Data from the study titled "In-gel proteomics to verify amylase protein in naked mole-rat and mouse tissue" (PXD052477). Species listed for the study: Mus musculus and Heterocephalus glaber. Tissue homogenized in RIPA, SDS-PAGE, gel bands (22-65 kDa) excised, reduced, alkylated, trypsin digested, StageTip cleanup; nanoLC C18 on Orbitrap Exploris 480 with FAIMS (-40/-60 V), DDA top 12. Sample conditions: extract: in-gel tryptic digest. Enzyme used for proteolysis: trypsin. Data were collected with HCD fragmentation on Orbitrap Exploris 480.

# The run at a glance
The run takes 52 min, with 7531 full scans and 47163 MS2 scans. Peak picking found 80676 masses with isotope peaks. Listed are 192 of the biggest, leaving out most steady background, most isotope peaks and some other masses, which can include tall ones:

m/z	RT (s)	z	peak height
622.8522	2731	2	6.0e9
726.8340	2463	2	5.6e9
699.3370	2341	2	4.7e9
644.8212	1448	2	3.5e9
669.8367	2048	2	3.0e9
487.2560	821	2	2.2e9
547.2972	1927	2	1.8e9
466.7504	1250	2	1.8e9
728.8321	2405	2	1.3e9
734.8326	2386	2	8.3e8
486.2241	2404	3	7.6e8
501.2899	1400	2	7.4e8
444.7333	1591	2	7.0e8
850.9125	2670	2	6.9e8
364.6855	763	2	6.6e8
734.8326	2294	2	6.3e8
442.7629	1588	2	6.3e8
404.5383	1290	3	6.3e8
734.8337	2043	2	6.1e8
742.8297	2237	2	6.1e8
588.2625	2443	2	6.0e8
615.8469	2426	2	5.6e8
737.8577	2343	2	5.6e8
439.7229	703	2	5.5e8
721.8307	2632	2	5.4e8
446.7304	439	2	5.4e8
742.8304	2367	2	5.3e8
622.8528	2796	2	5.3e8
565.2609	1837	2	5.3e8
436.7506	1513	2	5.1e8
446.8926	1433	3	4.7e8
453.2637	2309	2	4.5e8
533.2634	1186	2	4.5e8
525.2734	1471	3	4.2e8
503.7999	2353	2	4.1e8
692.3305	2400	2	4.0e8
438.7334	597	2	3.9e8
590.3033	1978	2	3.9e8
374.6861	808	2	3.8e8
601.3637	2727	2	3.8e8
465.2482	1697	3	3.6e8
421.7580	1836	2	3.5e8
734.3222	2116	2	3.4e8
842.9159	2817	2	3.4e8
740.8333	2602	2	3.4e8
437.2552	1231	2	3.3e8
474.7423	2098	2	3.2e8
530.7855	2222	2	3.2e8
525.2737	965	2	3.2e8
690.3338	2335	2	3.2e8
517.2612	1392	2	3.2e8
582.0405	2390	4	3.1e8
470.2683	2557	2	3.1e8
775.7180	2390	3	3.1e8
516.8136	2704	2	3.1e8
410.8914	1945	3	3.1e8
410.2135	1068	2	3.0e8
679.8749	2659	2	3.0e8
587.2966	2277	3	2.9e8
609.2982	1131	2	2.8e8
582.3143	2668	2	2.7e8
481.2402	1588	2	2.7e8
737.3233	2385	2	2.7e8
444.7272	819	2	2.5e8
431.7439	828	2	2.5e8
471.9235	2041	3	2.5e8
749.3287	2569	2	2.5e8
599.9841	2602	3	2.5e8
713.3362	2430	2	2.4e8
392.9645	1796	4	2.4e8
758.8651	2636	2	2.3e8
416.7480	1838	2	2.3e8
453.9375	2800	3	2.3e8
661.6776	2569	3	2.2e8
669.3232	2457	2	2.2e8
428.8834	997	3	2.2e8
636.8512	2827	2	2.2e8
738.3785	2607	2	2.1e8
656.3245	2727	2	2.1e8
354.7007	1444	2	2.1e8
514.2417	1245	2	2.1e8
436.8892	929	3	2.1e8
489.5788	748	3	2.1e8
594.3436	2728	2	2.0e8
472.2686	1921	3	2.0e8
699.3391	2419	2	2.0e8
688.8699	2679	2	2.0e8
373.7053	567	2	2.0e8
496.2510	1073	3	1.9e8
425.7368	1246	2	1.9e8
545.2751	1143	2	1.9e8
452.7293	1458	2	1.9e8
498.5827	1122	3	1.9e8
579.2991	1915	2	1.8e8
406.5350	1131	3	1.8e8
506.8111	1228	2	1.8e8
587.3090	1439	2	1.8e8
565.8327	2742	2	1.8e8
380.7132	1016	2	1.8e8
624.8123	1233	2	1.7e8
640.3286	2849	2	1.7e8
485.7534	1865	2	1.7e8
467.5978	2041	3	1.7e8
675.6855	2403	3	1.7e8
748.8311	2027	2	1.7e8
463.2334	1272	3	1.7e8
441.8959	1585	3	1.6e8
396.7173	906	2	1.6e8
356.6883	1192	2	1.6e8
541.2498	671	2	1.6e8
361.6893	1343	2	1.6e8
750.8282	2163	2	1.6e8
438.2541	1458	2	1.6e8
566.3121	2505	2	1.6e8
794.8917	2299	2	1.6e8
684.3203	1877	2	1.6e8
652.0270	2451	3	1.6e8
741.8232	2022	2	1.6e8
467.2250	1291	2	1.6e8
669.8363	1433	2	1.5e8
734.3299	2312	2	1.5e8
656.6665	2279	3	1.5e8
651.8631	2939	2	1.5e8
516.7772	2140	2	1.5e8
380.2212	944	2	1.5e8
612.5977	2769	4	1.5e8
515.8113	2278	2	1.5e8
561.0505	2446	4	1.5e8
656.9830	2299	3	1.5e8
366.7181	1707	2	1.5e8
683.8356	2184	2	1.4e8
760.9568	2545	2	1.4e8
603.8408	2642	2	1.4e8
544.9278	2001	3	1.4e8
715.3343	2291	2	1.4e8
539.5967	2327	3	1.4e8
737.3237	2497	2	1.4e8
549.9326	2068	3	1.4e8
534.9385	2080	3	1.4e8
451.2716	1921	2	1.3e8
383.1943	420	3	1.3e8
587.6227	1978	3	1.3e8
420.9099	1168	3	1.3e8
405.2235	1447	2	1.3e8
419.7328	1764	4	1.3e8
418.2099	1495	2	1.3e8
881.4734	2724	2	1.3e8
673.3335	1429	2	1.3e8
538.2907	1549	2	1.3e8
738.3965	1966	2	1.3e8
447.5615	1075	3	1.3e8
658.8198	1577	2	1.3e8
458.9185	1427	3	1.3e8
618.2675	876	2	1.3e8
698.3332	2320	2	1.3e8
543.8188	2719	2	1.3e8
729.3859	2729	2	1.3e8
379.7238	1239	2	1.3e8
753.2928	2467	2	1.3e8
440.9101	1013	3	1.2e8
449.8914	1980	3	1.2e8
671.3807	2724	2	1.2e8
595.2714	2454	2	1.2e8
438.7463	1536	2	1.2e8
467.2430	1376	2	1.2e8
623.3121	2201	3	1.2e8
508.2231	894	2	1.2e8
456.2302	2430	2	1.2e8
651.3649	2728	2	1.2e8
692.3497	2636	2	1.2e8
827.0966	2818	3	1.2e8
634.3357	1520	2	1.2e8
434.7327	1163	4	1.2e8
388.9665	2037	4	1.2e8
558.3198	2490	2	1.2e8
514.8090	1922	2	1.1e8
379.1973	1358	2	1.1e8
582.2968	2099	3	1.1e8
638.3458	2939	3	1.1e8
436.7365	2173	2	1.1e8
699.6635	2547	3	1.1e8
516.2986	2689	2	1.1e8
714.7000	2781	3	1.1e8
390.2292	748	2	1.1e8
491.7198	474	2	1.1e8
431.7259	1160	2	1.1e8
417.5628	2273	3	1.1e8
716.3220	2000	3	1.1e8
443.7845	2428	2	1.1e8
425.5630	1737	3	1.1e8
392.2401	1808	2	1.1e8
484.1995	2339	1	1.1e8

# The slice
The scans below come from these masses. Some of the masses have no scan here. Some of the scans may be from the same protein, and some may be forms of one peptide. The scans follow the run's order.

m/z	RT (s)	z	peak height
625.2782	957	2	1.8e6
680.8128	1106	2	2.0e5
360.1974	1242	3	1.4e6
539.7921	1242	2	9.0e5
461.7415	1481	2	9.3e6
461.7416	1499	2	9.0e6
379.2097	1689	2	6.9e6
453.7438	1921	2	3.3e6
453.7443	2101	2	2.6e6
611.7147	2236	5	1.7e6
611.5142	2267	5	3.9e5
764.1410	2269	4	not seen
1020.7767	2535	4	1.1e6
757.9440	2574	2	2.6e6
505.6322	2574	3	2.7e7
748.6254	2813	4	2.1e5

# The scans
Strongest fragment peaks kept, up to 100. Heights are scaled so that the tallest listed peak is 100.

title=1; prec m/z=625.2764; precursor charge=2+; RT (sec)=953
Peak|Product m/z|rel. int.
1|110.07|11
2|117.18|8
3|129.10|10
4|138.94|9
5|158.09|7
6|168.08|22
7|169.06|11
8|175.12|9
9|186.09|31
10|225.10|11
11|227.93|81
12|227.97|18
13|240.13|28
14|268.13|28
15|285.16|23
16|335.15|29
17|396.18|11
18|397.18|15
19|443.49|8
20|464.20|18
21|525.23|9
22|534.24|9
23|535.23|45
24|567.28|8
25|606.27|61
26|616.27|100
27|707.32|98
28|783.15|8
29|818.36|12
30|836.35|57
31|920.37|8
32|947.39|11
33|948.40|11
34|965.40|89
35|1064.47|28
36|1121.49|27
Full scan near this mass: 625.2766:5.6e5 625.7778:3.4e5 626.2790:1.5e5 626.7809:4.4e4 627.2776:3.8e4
Marked peaks:
ion	m/z
p-H2O++	616.27
y6	707.32
y8	965.40
y5	606.27
y7	836.35
y4	535.23
b2	186.09
y2	335.15
y9	1064.47
b3-NH3	268.13
y10	1121.49
b3	285.16
b2-H2O	168.08
y3	464.20
b4-NH3	397.18
y7-H2O	818.36
b4-H2O	396.18
b2-NH3	169.06
y8-H2O	947.39
y1	175.12
b5-H2O	525.23
a2	158.09
Assignment: QGVEETAAEC[Carbamidomethyl]R
Probability correct: 99%
Other contenders: n/a
Source protein: 17beta-estradiol 17-dehydrogenase (HSD17B13, A0A0P6JTJ2, Heterocephalus glaber)

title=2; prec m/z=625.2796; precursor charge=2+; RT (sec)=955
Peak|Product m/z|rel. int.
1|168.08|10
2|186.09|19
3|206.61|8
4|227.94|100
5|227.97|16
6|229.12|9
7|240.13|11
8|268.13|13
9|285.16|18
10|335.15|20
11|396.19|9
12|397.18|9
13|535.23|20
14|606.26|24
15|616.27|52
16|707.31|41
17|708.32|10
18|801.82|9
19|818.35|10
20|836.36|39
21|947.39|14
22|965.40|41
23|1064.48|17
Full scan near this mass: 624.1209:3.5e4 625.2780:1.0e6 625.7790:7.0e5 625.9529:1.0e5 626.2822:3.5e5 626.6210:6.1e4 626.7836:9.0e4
The same precursor as scan 1 and at about the same time. Shared peaks include that scan's b3, y2, y4, y5, y6, y7, y8 and y9.
Marked peaks:
ion	m/z
p-H2O++	616.27
y8	965.40
y6	707.31
y7	836.36
y5	606.26
y2	335.15
y4	535.23
b2	186.09
b3	285.16
y9	1064.48
y8-H2O	947.39
b3-NH3	268.13
b2-H2O	168.08
y7-H2O	818.35
b4-H2O	396.19
internal VE	229.12
b4-NH3	397.18
Assignment: QGVEETAAEC[Carbamidomethyl]R
Probability correct: 99%
Other contenders: n/a
Source protein: 17beta-estradiol 17-dehydrogenase (HSD17B13, A0A0P6JTJ2, Heterocephalus glaber)

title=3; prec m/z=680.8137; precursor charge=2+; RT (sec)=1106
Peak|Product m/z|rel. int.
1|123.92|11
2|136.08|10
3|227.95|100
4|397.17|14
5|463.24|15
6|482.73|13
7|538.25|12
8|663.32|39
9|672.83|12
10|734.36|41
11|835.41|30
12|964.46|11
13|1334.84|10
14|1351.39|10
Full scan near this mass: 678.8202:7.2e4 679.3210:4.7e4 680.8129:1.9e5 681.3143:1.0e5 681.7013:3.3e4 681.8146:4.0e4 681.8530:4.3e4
Marked peaks:
ion	m/z
y6	734.36
y5	663.32
y7	835.41
y3	463.24
b4	397.17
y8++	482.73
y9-H2O++	538.25
y8	964.46
Assignment: [Gln->pyro-Glu]-QGVEETAAEC[Carbamidomethyl]RK
Probability correct: 90%
Other contenders: n/a
Source protein: 17beta-estradiol 17-dehydrogenase (HSD17B13, A0A0P6JTJ2, Heterocephalus glaber)

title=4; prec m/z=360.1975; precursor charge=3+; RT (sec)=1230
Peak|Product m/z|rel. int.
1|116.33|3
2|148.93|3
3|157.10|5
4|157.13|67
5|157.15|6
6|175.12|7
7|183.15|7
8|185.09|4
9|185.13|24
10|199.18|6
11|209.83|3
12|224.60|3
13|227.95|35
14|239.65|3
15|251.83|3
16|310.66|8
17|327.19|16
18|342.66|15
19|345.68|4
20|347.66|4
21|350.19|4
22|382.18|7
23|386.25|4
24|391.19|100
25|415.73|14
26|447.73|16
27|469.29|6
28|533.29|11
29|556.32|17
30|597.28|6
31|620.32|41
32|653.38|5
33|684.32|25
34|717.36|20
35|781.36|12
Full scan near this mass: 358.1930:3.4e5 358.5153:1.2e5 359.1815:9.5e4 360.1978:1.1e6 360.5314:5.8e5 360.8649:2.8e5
Marked peaks:
ion	m/z
y6++	391.19
a2	157.13
y5-CH4SO	620.32
y5	684.32
b2	185.13
y7++	447.73
y5++	342.66
y7-CH4SO++	415.73
y6	781.36
y4-CH4SO	533.29
y5-CH4SO++	310.66
y1	175.12
y6-H2O++	382.18
y4	597.28
internal PS-CO	157.10
internal PS	185.09
Assignment: ALLPSM[Oxidation]M[Oxidation]KR
Probability correct: 99%
Other contenders: n/a
Source protein: 17beta-estradiol 17-dehydrogenase (HSD17B13, A0A0P6JTJ2, Heterocephalus glaber)

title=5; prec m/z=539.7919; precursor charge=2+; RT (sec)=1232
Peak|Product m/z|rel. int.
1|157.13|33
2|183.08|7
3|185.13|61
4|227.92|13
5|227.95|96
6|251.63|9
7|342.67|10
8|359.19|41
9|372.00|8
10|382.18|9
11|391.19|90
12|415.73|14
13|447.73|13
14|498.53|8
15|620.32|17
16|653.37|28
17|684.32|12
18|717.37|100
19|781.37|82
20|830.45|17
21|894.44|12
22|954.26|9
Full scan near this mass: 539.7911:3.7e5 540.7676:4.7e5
Marked peaks:
ion	m/z
y6++	391.19
y6	781.37
b2	185.13
a2	157.13
y7++	447.73
y7	894.44
y5	684.32
y5++	342.67
y6-H2O++	382.18
Assignment: ALLPSMM[Dioxidation]KR
Probability correct: 25%
Other contenders: ALLPSM[Dioxidation]MKR [15%]
Localization is not certain.
Source protein: 17beta-estradiol 17-dehydrogenase (HSD17B13, A0A0P6JTJ2, Heterocephalus glaber), if the peptide is right

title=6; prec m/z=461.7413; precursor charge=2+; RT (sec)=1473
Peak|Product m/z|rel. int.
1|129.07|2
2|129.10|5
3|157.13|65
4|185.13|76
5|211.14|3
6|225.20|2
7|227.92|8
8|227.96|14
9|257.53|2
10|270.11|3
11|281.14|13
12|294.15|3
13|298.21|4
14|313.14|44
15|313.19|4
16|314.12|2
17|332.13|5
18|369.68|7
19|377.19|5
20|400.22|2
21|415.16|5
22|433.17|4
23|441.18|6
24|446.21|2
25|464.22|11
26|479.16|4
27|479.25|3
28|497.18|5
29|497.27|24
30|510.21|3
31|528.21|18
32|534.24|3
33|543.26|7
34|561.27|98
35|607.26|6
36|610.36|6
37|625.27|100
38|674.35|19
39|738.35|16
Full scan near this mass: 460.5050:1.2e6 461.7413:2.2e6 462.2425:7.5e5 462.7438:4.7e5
Compared with scan 4, the neutral mass is about 156.10 Da lighter. Shared peaks include that scan's b2. Moved by the same mass, divided by the ion's charge: that scan's y4 to 441.18 (y3 here), y5 to 528.21 (y4 here), y6 to 625.27 (y5 here), y6++ to 313.14 (y5++ here), y7++ to 369.68 (y6++ here).
Marked peaks:
ion	m/z
y5	625.27
y5-CH4SO	561.27
b2	185.13
a2	157.13
y5++	313.14
y4	528.21
y6	738.35
y5-CH4SO++	281.14
y4-CH4SO	464.22
y6++	369.68
y3	441.18
y5-H2O	607.26
internal PSM[Oxidation]	332.13
y3-CH4SO	377.19
y1-H2O	129.10
internal PSM[Oxidation]M[Oxidation]	479.16
b3	298.21
y2	294.15
y4-H2O	510.21
internal LP	211.14
internal PSM[Oxidation]-H2O	314.12
Assignment: ALLPSM[Oxidation]M[Oxidation]K
Probability correct: 99%
Other contenders: n/a
Source protein: 17beta-estradiol 17-dehydrogenase (HSD17B13, A0A0P6JTJ2, Heterocephalus glaber)

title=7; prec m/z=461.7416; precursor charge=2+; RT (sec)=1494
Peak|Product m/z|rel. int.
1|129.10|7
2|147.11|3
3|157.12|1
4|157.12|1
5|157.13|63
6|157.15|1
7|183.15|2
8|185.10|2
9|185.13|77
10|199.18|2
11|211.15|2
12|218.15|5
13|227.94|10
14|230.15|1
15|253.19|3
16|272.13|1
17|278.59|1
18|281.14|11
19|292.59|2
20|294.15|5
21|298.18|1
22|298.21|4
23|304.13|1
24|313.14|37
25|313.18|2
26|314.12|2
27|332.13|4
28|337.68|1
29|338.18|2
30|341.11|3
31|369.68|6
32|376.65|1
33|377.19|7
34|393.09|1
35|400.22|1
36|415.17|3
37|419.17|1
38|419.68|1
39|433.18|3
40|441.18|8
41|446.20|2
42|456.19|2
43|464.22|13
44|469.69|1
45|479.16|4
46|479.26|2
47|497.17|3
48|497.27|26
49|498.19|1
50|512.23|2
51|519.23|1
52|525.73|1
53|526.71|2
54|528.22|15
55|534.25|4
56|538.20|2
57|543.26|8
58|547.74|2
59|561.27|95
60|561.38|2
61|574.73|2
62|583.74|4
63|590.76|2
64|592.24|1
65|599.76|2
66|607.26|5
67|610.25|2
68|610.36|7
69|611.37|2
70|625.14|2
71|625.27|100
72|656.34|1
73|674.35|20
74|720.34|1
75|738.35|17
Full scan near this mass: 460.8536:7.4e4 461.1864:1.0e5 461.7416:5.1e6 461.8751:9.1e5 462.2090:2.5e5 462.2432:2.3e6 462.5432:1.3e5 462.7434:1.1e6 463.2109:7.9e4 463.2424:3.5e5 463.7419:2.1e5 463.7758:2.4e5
Same precursor as scan 6 and at about the same time. Recurring here: that scan's b3, y2, y3, y4, y5, y5++, y6 and y6++.
Marked peaks:
ion	m/z
y5	625.27
y5-CH4SO	561.27
b2	185.13
a2	157.13
y5++	313.14
y6-CH4SO	674.35
y6	738.35
y4	528.22
y4-CH4SO	464.22
y5-CH4SO++	281.14
y3	441.18
y1-H2O	129.10
y3-CH4SO	377.19
y6++	369.68
y5-H2O	607.26
y2	294.15
internal PSM[Oxidation]M[Oxidation]	479.16
b3	298.21
internal PSM[Oxidation]	332.13
y1	147.11
internal LP-CO	183.15
internal PSM[Oxidation]-H2O	314.12
internal LP	211.15
y6-CH4SO++	337.68
y5-H2O++	304.13
y2-CH4SO	230.15
y6-H2O	720.34
internal LPS	298.18
Assignment: ALLPSM[Oxidation]M[Oxidation]K
Probability correct: 99%
Other contenders: n/a
Source protein: 17beta-estradiol 17-dehydrogenase (HSD17B13, A0A0P6JTJ2, Heterocephalus glaber)

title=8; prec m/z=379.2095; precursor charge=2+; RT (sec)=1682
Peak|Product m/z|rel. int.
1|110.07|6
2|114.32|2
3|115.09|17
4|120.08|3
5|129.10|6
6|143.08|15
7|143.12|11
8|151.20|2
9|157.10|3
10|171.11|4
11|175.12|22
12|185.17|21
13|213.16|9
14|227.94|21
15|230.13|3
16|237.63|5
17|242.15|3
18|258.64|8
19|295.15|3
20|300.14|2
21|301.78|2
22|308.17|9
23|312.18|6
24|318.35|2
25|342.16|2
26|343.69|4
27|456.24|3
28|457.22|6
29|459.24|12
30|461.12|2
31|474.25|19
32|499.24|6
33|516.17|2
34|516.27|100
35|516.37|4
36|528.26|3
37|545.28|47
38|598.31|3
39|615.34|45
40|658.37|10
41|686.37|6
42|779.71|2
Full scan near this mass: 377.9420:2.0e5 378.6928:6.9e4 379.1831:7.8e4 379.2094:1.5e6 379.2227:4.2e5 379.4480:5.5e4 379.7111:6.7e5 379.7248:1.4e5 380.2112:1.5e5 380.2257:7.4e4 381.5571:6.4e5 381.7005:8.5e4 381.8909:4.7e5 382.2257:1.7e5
Marked peaks:
ion	m/z
y4	516.27
y5	615.34
y1	175.12
a2	115.09
b2	143.08
internal AV-CO	143.12
y5++	308.17
y4++	258.64
y6	686.37
y2	312.18
internal VG-CO	129.10
y4-NH3	499.24
imm H	110.07
internal AV	171.11
y6++	343.69
imm F	120.08
y2-NH3	295.15
y5-NH3	598.31
b3	242.15
internal VG	157.10
internal GFH	342.16
Assignment: AAVGFHR
Probability correct: 99%
Other contenders: n/a
Source protein: 17beta-estradiol 17-dehydrogenase (HSD17B13, A0A0P6JTJ2, Heterocephalus glaber) (or a close relative)

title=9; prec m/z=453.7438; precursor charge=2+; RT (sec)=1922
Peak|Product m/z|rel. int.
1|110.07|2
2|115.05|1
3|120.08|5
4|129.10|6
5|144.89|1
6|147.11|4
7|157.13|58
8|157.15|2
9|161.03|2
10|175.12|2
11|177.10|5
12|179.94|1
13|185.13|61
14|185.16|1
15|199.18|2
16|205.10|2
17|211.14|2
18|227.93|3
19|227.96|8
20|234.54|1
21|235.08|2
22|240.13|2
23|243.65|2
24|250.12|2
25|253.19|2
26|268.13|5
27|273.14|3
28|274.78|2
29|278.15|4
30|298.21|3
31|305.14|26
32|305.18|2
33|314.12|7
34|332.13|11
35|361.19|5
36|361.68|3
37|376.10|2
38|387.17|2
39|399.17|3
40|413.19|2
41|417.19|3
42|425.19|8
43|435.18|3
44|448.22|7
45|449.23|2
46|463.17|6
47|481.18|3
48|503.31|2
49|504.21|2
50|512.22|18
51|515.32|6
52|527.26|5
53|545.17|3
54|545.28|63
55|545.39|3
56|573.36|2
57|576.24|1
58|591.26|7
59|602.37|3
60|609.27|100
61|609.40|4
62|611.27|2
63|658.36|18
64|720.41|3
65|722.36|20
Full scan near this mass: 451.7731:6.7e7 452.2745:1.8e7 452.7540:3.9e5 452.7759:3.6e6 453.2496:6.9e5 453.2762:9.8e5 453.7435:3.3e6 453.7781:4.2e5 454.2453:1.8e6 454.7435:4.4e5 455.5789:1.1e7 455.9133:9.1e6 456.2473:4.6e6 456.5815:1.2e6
Relative to scan 6, the neutral mass is about 16.00 Da lighter. Recurring here: scan 6's b2 and b3. Shifted by that mass, divided by the ion's charge: scan 6's y2 to 278.15, y3 to 425.19, y4 to 512.22, y5 to 609.27, y5++ to 305.14.
Marked peaks:
ion	m/z
y5	609.27
y5-CH4SO	545.28
b2	185.13
a2	157.13
y5++	305.14
y6	722.36
y4	512.22
y6-CH4SO	658.36
internal PSM[Oxidation]	332.13
y3	425.19
y4-CH4SO	448.22
y5-H2O	591.26
internal PSM[Oxidation]-H2O	314.12
y1-H2O	129.10
internal PSM[Oxidation]M	463.17
y3-CH4SO	361.19
y1	147.11
y2	278.15
y6++	361.68
y5-CH4SO++	273.14
b3	298.21
internal LP	211.14
internal SM[Oxidation]	235.08
Assignment: ALLPSM[Oxidation]MK
Probability correct: 90%
Other contenders: ALLPSMM[Oxidation]K [10%]
Localization is not certain.
Source protein: 17beta-estradiol 17-dehydrogenase (HSD17B13, A0A0P6JTJ2, Heterocephalus glaber)

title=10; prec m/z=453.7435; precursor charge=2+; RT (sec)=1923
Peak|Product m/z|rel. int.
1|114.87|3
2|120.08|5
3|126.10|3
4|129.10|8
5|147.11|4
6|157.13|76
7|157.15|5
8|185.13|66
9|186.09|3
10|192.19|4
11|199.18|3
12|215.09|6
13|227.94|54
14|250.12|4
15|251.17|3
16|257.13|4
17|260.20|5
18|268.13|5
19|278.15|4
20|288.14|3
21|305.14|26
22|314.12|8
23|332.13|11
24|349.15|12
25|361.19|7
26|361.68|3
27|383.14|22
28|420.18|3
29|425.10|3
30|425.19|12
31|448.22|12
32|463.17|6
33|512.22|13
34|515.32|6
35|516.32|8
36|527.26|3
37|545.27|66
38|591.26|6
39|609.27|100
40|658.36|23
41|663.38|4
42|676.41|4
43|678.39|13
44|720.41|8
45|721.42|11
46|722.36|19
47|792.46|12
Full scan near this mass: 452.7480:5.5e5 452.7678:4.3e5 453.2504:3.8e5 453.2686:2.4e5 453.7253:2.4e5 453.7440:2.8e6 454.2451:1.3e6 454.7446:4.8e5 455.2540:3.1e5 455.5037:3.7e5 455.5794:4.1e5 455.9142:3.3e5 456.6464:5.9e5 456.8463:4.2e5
Same precursor as scan 9 and at about the same time. Recurring here: scan 9's y1, y2, y3, y4, y5, y5++, y6 and y6++.
Marked peaks:
ion	m/z
y5	609.27
a2	157.13
y5-CH4SO	545.27
b2	185.13
y5++	305.14
y6-CH4SO	658.36
y6	722.36
y4	512.22
y4-CH4SO	448.22
y3	425.19
internal PSM[Oxidation]	332.13
internal PSM[Oxidation]-H2O	314.12
y1-H2O	129.10
y3-CH4SO	361.19
y5-H2O	591.26
internal PSM[Oxidation]M	463.17
y2	278.15
y1	147.11
y6++	361.68
Assignment: ALLPSM[Oxidation]MK
Probability correct: 90%
Other contenders: ALLPSMM[Oxidation]K [5%]
Localization is not certain.
Source protein: 17beta-estradiol 17-dehydrogenase (HSD17B13, A0A0P6JTJ2, Heterocephalus glaber)

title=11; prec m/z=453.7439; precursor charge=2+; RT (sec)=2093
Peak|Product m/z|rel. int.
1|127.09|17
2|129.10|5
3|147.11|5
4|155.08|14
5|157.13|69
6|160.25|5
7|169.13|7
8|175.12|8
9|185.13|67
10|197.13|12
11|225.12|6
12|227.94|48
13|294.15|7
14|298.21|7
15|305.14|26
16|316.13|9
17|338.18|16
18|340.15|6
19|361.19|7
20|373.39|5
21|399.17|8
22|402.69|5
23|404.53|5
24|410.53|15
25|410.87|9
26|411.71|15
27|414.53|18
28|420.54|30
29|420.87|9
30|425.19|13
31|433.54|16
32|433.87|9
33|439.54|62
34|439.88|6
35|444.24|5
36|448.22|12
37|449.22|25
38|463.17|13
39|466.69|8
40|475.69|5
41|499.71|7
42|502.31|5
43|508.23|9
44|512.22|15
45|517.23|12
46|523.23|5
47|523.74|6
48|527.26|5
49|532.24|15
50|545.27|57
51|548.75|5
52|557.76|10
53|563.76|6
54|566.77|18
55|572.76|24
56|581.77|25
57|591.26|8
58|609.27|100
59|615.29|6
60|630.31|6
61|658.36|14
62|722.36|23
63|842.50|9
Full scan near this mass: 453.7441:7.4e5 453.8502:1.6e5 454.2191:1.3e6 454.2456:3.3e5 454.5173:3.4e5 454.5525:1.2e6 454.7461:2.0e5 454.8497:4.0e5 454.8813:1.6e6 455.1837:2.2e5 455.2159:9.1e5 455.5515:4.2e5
Same precursor as scan 9, but 3 min later. A modification may sit on another residue here, which would move the fragments between the two sites. Shared peaks include that scan's b2, b3, y1, y3, y4, y5, y5++ and y6.
Marked peaks:
ion	m/z
y5	609.27
a2	157.13
b2	185.13
y5-CH4SO	545.27
y5++	305.14
y6	722.36
y4	512.22
y6-CH4SO	658.36
y3	425.19
internal PSMM[Oxidation]	463.17
y4-CH4SO	448.22
internal PSM	316.13
y5-H2O	591.26
b3	298.21
y2	294.15
y3-CH4SO	361.19
y1-H2O	129.10
y1	147.11
Assignment: ALLPSMM[Oxidation]K
Probability correct: 90%
Other contenders: ALLPSM[Oxidation]MK [10%]
Localization is not certain.
Source protein: 17beta-estradiol 17-dehydrogenase (HSD17B13, A0A0P6JTJ2, Heterocephalus glaber)

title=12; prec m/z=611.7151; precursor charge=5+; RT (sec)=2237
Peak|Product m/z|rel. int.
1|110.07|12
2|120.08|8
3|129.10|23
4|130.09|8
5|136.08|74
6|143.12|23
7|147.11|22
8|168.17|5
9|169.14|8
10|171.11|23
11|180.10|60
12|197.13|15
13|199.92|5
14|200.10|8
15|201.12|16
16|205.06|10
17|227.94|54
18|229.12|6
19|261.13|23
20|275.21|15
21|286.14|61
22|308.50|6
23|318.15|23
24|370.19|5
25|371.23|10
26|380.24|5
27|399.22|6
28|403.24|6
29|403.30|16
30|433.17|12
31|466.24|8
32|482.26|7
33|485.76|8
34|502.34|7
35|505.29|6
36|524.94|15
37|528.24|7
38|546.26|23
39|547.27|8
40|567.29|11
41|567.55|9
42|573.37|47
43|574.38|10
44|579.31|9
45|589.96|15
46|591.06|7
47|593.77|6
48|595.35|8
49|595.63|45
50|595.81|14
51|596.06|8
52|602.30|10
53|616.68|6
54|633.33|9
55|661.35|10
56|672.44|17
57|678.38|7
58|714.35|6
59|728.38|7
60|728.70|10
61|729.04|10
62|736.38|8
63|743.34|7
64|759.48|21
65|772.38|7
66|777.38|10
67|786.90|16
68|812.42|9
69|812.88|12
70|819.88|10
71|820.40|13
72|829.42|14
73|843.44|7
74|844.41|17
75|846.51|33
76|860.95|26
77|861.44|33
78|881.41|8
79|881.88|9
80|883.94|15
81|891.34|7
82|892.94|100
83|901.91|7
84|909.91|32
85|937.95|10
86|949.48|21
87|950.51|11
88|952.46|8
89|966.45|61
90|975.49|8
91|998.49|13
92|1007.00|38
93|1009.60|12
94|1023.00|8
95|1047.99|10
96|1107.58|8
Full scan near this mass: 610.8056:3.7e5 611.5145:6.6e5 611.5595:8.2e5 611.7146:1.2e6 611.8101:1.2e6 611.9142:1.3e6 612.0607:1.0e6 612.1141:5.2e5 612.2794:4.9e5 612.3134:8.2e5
Marked peaks:
ion	m/z
imm Y	136.08
b17++	966.45
y5	573.37
y17++	1007.00
y8	846.51
y15-NH3++	860.95
b2	171.11
a2	143.12
y1-H2O	129.10
y1	147.11
y16++	949.48
y7	759.48
y6	672.44
y2	275.21
y17-NH3++	998.49
imm H	110.07
y7-H2O++	371.23
y18-NH3++	1047.99
y16+++	633.33
b18++	1023.00
y1-NH3	130.09
b8	843.44
y4	502.34
b16++	901.91
y9++	505.29
y7++	380.24
Assignment: LGATVHTYVVDC[Carbamidomethyl]SNREEIYSSVAQVKK isolated at M+1
Probability correct: 99%
Other contenders: n/a
Source protein: 17beta-estradiol 17-dehydrogenase (HSD17B13, A0A0P6JTJ2, Heterocephalus glaber)

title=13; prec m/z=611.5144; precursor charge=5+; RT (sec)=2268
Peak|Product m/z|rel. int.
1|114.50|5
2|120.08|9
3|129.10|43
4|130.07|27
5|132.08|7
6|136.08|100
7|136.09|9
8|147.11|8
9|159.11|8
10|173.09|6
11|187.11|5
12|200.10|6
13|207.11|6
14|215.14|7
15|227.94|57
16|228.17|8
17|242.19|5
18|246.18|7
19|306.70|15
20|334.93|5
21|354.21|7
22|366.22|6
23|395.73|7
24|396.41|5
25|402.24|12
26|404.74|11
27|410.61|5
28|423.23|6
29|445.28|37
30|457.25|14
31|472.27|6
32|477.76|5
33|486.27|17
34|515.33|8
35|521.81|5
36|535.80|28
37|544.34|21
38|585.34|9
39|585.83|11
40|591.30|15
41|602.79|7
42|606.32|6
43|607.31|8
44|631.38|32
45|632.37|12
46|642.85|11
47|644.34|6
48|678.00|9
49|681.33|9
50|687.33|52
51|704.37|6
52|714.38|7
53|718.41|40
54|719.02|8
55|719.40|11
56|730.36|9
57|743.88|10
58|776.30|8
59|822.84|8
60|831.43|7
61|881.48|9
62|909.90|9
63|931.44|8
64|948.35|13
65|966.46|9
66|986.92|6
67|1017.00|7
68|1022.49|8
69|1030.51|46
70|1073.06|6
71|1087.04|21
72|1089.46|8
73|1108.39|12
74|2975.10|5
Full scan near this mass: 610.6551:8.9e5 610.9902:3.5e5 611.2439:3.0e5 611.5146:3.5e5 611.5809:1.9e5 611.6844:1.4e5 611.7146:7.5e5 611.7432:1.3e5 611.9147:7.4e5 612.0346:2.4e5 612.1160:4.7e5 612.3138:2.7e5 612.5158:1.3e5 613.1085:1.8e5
Marked peaks:
ion	m/z
imm Y	136.08
b18+++	687.33
b18++	1030.51
y1-H2O	129.10
y7	718.41
y4	445.28
y6	631.38
b10++	535.80
b19++	1087.04
y5	544.34
b9++	486.27
b12++	642.85
b8++	404.74
b11++	585.34
y8	881.48
y2-H2O	228.17
internal SV-CO	159.11
y1	147.11
b7++	354.21
y2	246.18
b8-H2O++	395.73
internal AQ	200.10
internal AT	173.09
b9-NH3++	477.76
internal SV	187.11
b2	242.19
Assignment: KLGATVHTYVVDC[Carbamidomethyl]SNREEIYSSVAQVK
Probability correct: 99%
Other contenders: n/a
Source protein: 17beta-estradiol 17-dehydrogenase (HSD17B13, A0A0P6JTJ2, Heterocephalus glaber)

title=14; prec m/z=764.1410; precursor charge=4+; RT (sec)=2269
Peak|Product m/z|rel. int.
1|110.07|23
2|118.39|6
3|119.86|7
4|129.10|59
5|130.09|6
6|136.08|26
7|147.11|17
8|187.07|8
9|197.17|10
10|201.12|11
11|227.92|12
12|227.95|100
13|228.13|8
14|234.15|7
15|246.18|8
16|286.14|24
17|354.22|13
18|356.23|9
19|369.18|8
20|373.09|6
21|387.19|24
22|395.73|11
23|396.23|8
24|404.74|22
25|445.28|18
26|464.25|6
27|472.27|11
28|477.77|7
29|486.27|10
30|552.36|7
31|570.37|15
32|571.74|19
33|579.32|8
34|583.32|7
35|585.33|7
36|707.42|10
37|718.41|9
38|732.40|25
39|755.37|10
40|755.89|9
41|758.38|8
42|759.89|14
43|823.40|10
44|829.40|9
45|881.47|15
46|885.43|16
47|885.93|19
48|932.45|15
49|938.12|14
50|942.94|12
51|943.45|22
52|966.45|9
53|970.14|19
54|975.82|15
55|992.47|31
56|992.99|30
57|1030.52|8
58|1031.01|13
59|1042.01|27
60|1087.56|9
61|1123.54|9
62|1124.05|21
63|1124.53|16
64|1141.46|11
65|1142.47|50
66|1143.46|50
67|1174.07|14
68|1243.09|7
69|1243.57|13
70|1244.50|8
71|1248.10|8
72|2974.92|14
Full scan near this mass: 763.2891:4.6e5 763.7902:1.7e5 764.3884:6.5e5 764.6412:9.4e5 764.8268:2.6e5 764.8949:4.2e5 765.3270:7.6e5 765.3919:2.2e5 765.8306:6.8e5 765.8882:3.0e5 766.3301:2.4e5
Same neutral mass as scan 13, in a different charge state and at about the same time. The peaks in common include that scan's b9++, b11++, b18++, y1, y2, y4, y7 and y8.
Marked peaks:
ion	m/z
y1-H2O	129.10
y17++	992.47
y18++	1042.01
imm Y	136.08
imm H	110.07
b8++	404.74
y19++ M+1	1124.05
y15++ M+1	885.93
y4	445.28
y1	147.11
y15++	885.43
b6	570.37
y8	881.47
y26+++	975.82
y20++	1174.07
y25+++	938.12
p-NH3++++	759.89
b18++ M+1	1031.01
b7++	354.22
y16++	942.94
b8-H2O++	395.73
b9++	486.27
b7	707.42
b15++	823.40
y3-H2O	356.23
y19++	1123.54
y7	718.41
y2	246.18
b18++	1030.52
b8-NH3++	396.23
b11++	585.33
b6-H2O	552.36
y1-NH3	130.09
Assignment: KLGATVHTYVVDC[Carbamidomethyl]SNREEIYSSVAQVK
Probability correct: 99%
Other contenders: n/a
Source protein: 17beta-estradiol 17-dehydrogenase (HSD17B13, A0A0P6JTJ2, Heterocephalus glaber)

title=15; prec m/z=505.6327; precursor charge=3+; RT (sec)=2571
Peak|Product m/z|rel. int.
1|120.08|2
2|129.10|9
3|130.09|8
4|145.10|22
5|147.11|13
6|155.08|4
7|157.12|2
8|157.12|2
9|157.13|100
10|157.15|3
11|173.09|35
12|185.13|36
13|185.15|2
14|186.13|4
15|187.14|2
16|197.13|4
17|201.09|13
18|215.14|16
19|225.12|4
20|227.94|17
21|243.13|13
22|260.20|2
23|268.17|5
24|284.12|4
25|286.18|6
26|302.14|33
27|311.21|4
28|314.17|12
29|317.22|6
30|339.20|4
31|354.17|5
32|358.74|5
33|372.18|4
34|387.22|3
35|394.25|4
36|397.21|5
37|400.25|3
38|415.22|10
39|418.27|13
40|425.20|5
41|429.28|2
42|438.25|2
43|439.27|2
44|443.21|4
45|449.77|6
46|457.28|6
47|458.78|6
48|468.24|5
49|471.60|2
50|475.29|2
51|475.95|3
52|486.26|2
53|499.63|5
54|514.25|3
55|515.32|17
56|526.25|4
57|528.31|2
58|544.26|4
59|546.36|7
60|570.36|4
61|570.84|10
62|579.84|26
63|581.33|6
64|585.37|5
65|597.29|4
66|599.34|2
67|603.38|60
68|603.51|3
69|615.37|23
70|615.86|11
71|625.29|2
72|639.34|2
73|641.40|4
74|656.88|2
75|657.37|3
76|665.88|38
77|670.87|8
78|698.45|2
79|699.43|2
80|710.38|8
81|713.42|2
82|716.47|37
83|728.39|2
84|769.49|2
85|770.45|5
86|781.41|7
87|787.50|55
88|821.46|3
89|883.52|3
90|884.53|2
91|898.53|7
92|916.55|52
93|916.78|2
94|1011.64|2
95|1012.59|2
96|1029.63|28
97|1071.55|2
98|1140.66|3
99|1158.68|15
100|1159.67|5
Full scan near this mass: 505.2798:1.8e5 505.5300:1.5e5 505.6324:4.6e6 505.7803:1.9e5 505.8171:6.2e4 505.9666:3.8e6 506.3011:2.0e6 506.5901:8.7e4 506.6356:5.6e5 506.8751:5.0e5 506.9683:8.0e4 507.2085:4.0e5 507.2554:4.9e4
Marked peaks:
ion	m/z
a2	157.13
y6	603.38
y8	787.50
y9	916.55
y13++	665.88
y7	716.47
b2	185.13
internal TA	173.09
internal TAE	302.14
y10	1029.63
y11++	579.84
y12++	615.37
internal TA-CO	145.10
y10++	515.32
internal LT	215.14
y11	1158.68
internal EL	243.13
y4	418.27
internal AE	201.09
y1	147.11
internal AEL	314.17
y11-H2O++	570.84
internal LTAE	415.22
y1-H2O	129.10
y1-NH3	130.09
b7-H2O	710.38
b8-H2O	781.41
y9-H2O	898.53
y5	546.36
b6-H2O	581.33
y9-H2O++	449.77
b3	286.18
y3	317.22
y9++	458.78
b5-H2O	468.24
y7++	358.74
p-H2O+++	499.63
internal ELE-H2O	354.17
y6-H2O	585.37
b3-H2O	268.17
internal LT-H2O	197.13
y8++	394.25
internal TA-H2O	155.08
internal AELE	443.21
internal ELE	372.18
internal TAE-H2O	284.12
b4-H2O	339.20
internal GK	186.13
internal EL-H2O	225.12
y11-H2O	1140.66
y4-H2O	400.25
y13-NH3++	657.37
b7	728.39
y2	260.20
b5	486.26
y13-H2O++	656.88
internal LT-CO	187.14
y7-H2O	698.45
y7-NH3	699.43
y8-H2O	769.49
b6	599.34
y14-H2O++	713.42
Assignment: ALTAELEALGKTGIK
Probability correct: 99%
Other contenders: n/a
Source protein: 17beta-estradiol 17-dehydrogenase (HSD17B13, A0A0P6JTJ2, Heterocephalus glaber)

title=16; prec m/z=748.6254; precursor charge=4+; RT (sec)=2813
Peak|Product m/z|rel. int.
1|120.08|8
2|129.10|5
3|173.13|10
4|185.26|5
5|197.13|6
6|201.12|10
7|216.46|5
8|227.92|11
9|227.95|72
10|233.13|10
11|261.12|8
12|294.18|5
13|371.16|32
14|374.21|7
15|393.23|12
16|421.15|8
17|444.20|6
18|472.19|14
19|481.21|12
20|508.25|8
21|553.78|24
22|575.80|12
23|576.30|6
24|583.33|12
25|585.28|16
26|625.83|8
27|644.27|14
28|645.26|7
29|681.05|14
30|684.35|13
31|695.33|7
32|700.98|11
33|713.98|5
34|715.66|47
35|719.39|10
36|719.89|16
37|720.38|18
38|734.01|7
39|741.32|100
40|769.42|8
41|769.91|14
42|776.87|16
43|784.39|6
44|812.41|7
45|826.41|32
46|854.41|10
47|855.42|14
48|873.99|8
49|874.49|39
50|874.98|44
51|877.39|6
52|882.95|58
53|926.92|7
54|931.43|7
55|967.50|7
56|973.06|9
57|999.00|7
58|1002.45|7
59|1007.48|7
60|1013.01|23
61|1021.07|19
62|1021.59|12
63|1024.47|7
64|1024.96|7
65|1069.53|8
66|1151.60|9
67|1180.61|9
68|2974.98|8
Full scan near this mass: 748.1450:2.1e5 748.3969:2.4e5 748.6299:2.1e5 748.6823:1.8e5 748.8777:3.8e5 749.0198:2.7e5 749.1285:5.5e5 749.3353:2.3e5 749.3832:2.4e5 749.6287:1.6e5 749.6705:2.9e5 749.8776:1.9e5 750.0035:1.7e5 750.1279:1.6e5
Marked peaks:
ion	m/z
y6	741.32
b17++	882.95
b16++	826.41
y6++	371.16
b19++	1013.01
y12++	720.38
b5	585.28
b15++	776.87
y5	644.27
b4	472.19
b6	684.35
y4	481.21
y7	854.41
b20++	1069.53
internal PYC[Carbamidomethyl]	421.15
y8	967.50
internal IPY	374.21
a4	444.20
y1-H2O	129.10
Assignment: NYGHIVTVASVC[Carbamidomethyl]GHGVIPYLIPYC[Carbamidomethyl]SSK
Probability correct: 90%
Other contenders: n/a
Source protein: 17beta-estradiol 17-dehydrogenase (HSD17B13, A0A0P6JTJ2, Heterocephalus glaber)

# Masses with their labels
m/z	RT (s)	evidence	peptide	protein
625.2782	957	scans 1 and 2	QGVEETAAEC[Carbamidomethyl]R	HSD17B13
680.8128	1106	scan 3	[Gln->pyro-Glu]-QGVEETAAEC[Carbamidomethyl]RK	HSD17B13
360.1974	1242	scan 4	ALLPSM[Oxidation]M[Oxidation]KR	HSD17B13
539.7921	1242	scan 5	ALLPSMM[Dioxidation]KR (only a guess)	HSD17B13, if the peptide is right
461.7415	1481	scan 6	ALLPSM[Oxidation]M[Oxidation]K	HSD17B13
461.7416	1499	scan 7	ALLPSM[Oxidation]M[Oxidation]K	HSD17B13
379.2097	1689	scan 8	AAVGFHR	HSD17B13 (or a close relative)
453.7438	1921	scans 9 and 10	ALLPSM[Oxidation]MK (site uncertain)	HSD17B13
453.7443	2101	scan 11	ALLPSMM[Oxidation]K (site uncertain)	HSD17B13
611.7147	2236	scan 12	LGATVHTYVVDC[Carbamidomethyl]SNREEIYSSVAQVKK isolated at M+1	HSD17B13
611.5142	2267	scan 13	KLGATVHTYVVDC[Carbamidomethyl]SNREEIYSSVAQVK	HSD17B13
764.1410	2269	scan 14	KLGATVHTYVVDC[Carbamidomethyl]SNREEIYSSVAQVK	HSD17B13
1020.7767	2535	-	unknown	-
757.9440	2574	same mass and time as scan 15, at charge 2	ALTAELEALGKTGIK	HSD17B13
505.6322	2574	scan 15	ALTAELEALGKTGIK	HSD17B13
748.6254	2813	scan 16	NYGHIVTVASVC[Carbamidomethyl]GHGVIPYLIPYC[Carbamidomethyl]SSK	HSD17B13

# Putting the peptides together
- Scans 1, 2, 3, 4, 6, 7, 8, 9, 10, 11, 12, 13, 14, 15 and 16: 9 peptides of 17beta-estradiol 17-dehydrogenase (HSD17B13, A0A0P6JTJ2, Heterocephalus glaber). These scans cover residues 71-109, 154-189 and 191-212 of its 300 residues. 1 of the peptides could also come from a close relative. Scan 5 may belong here too.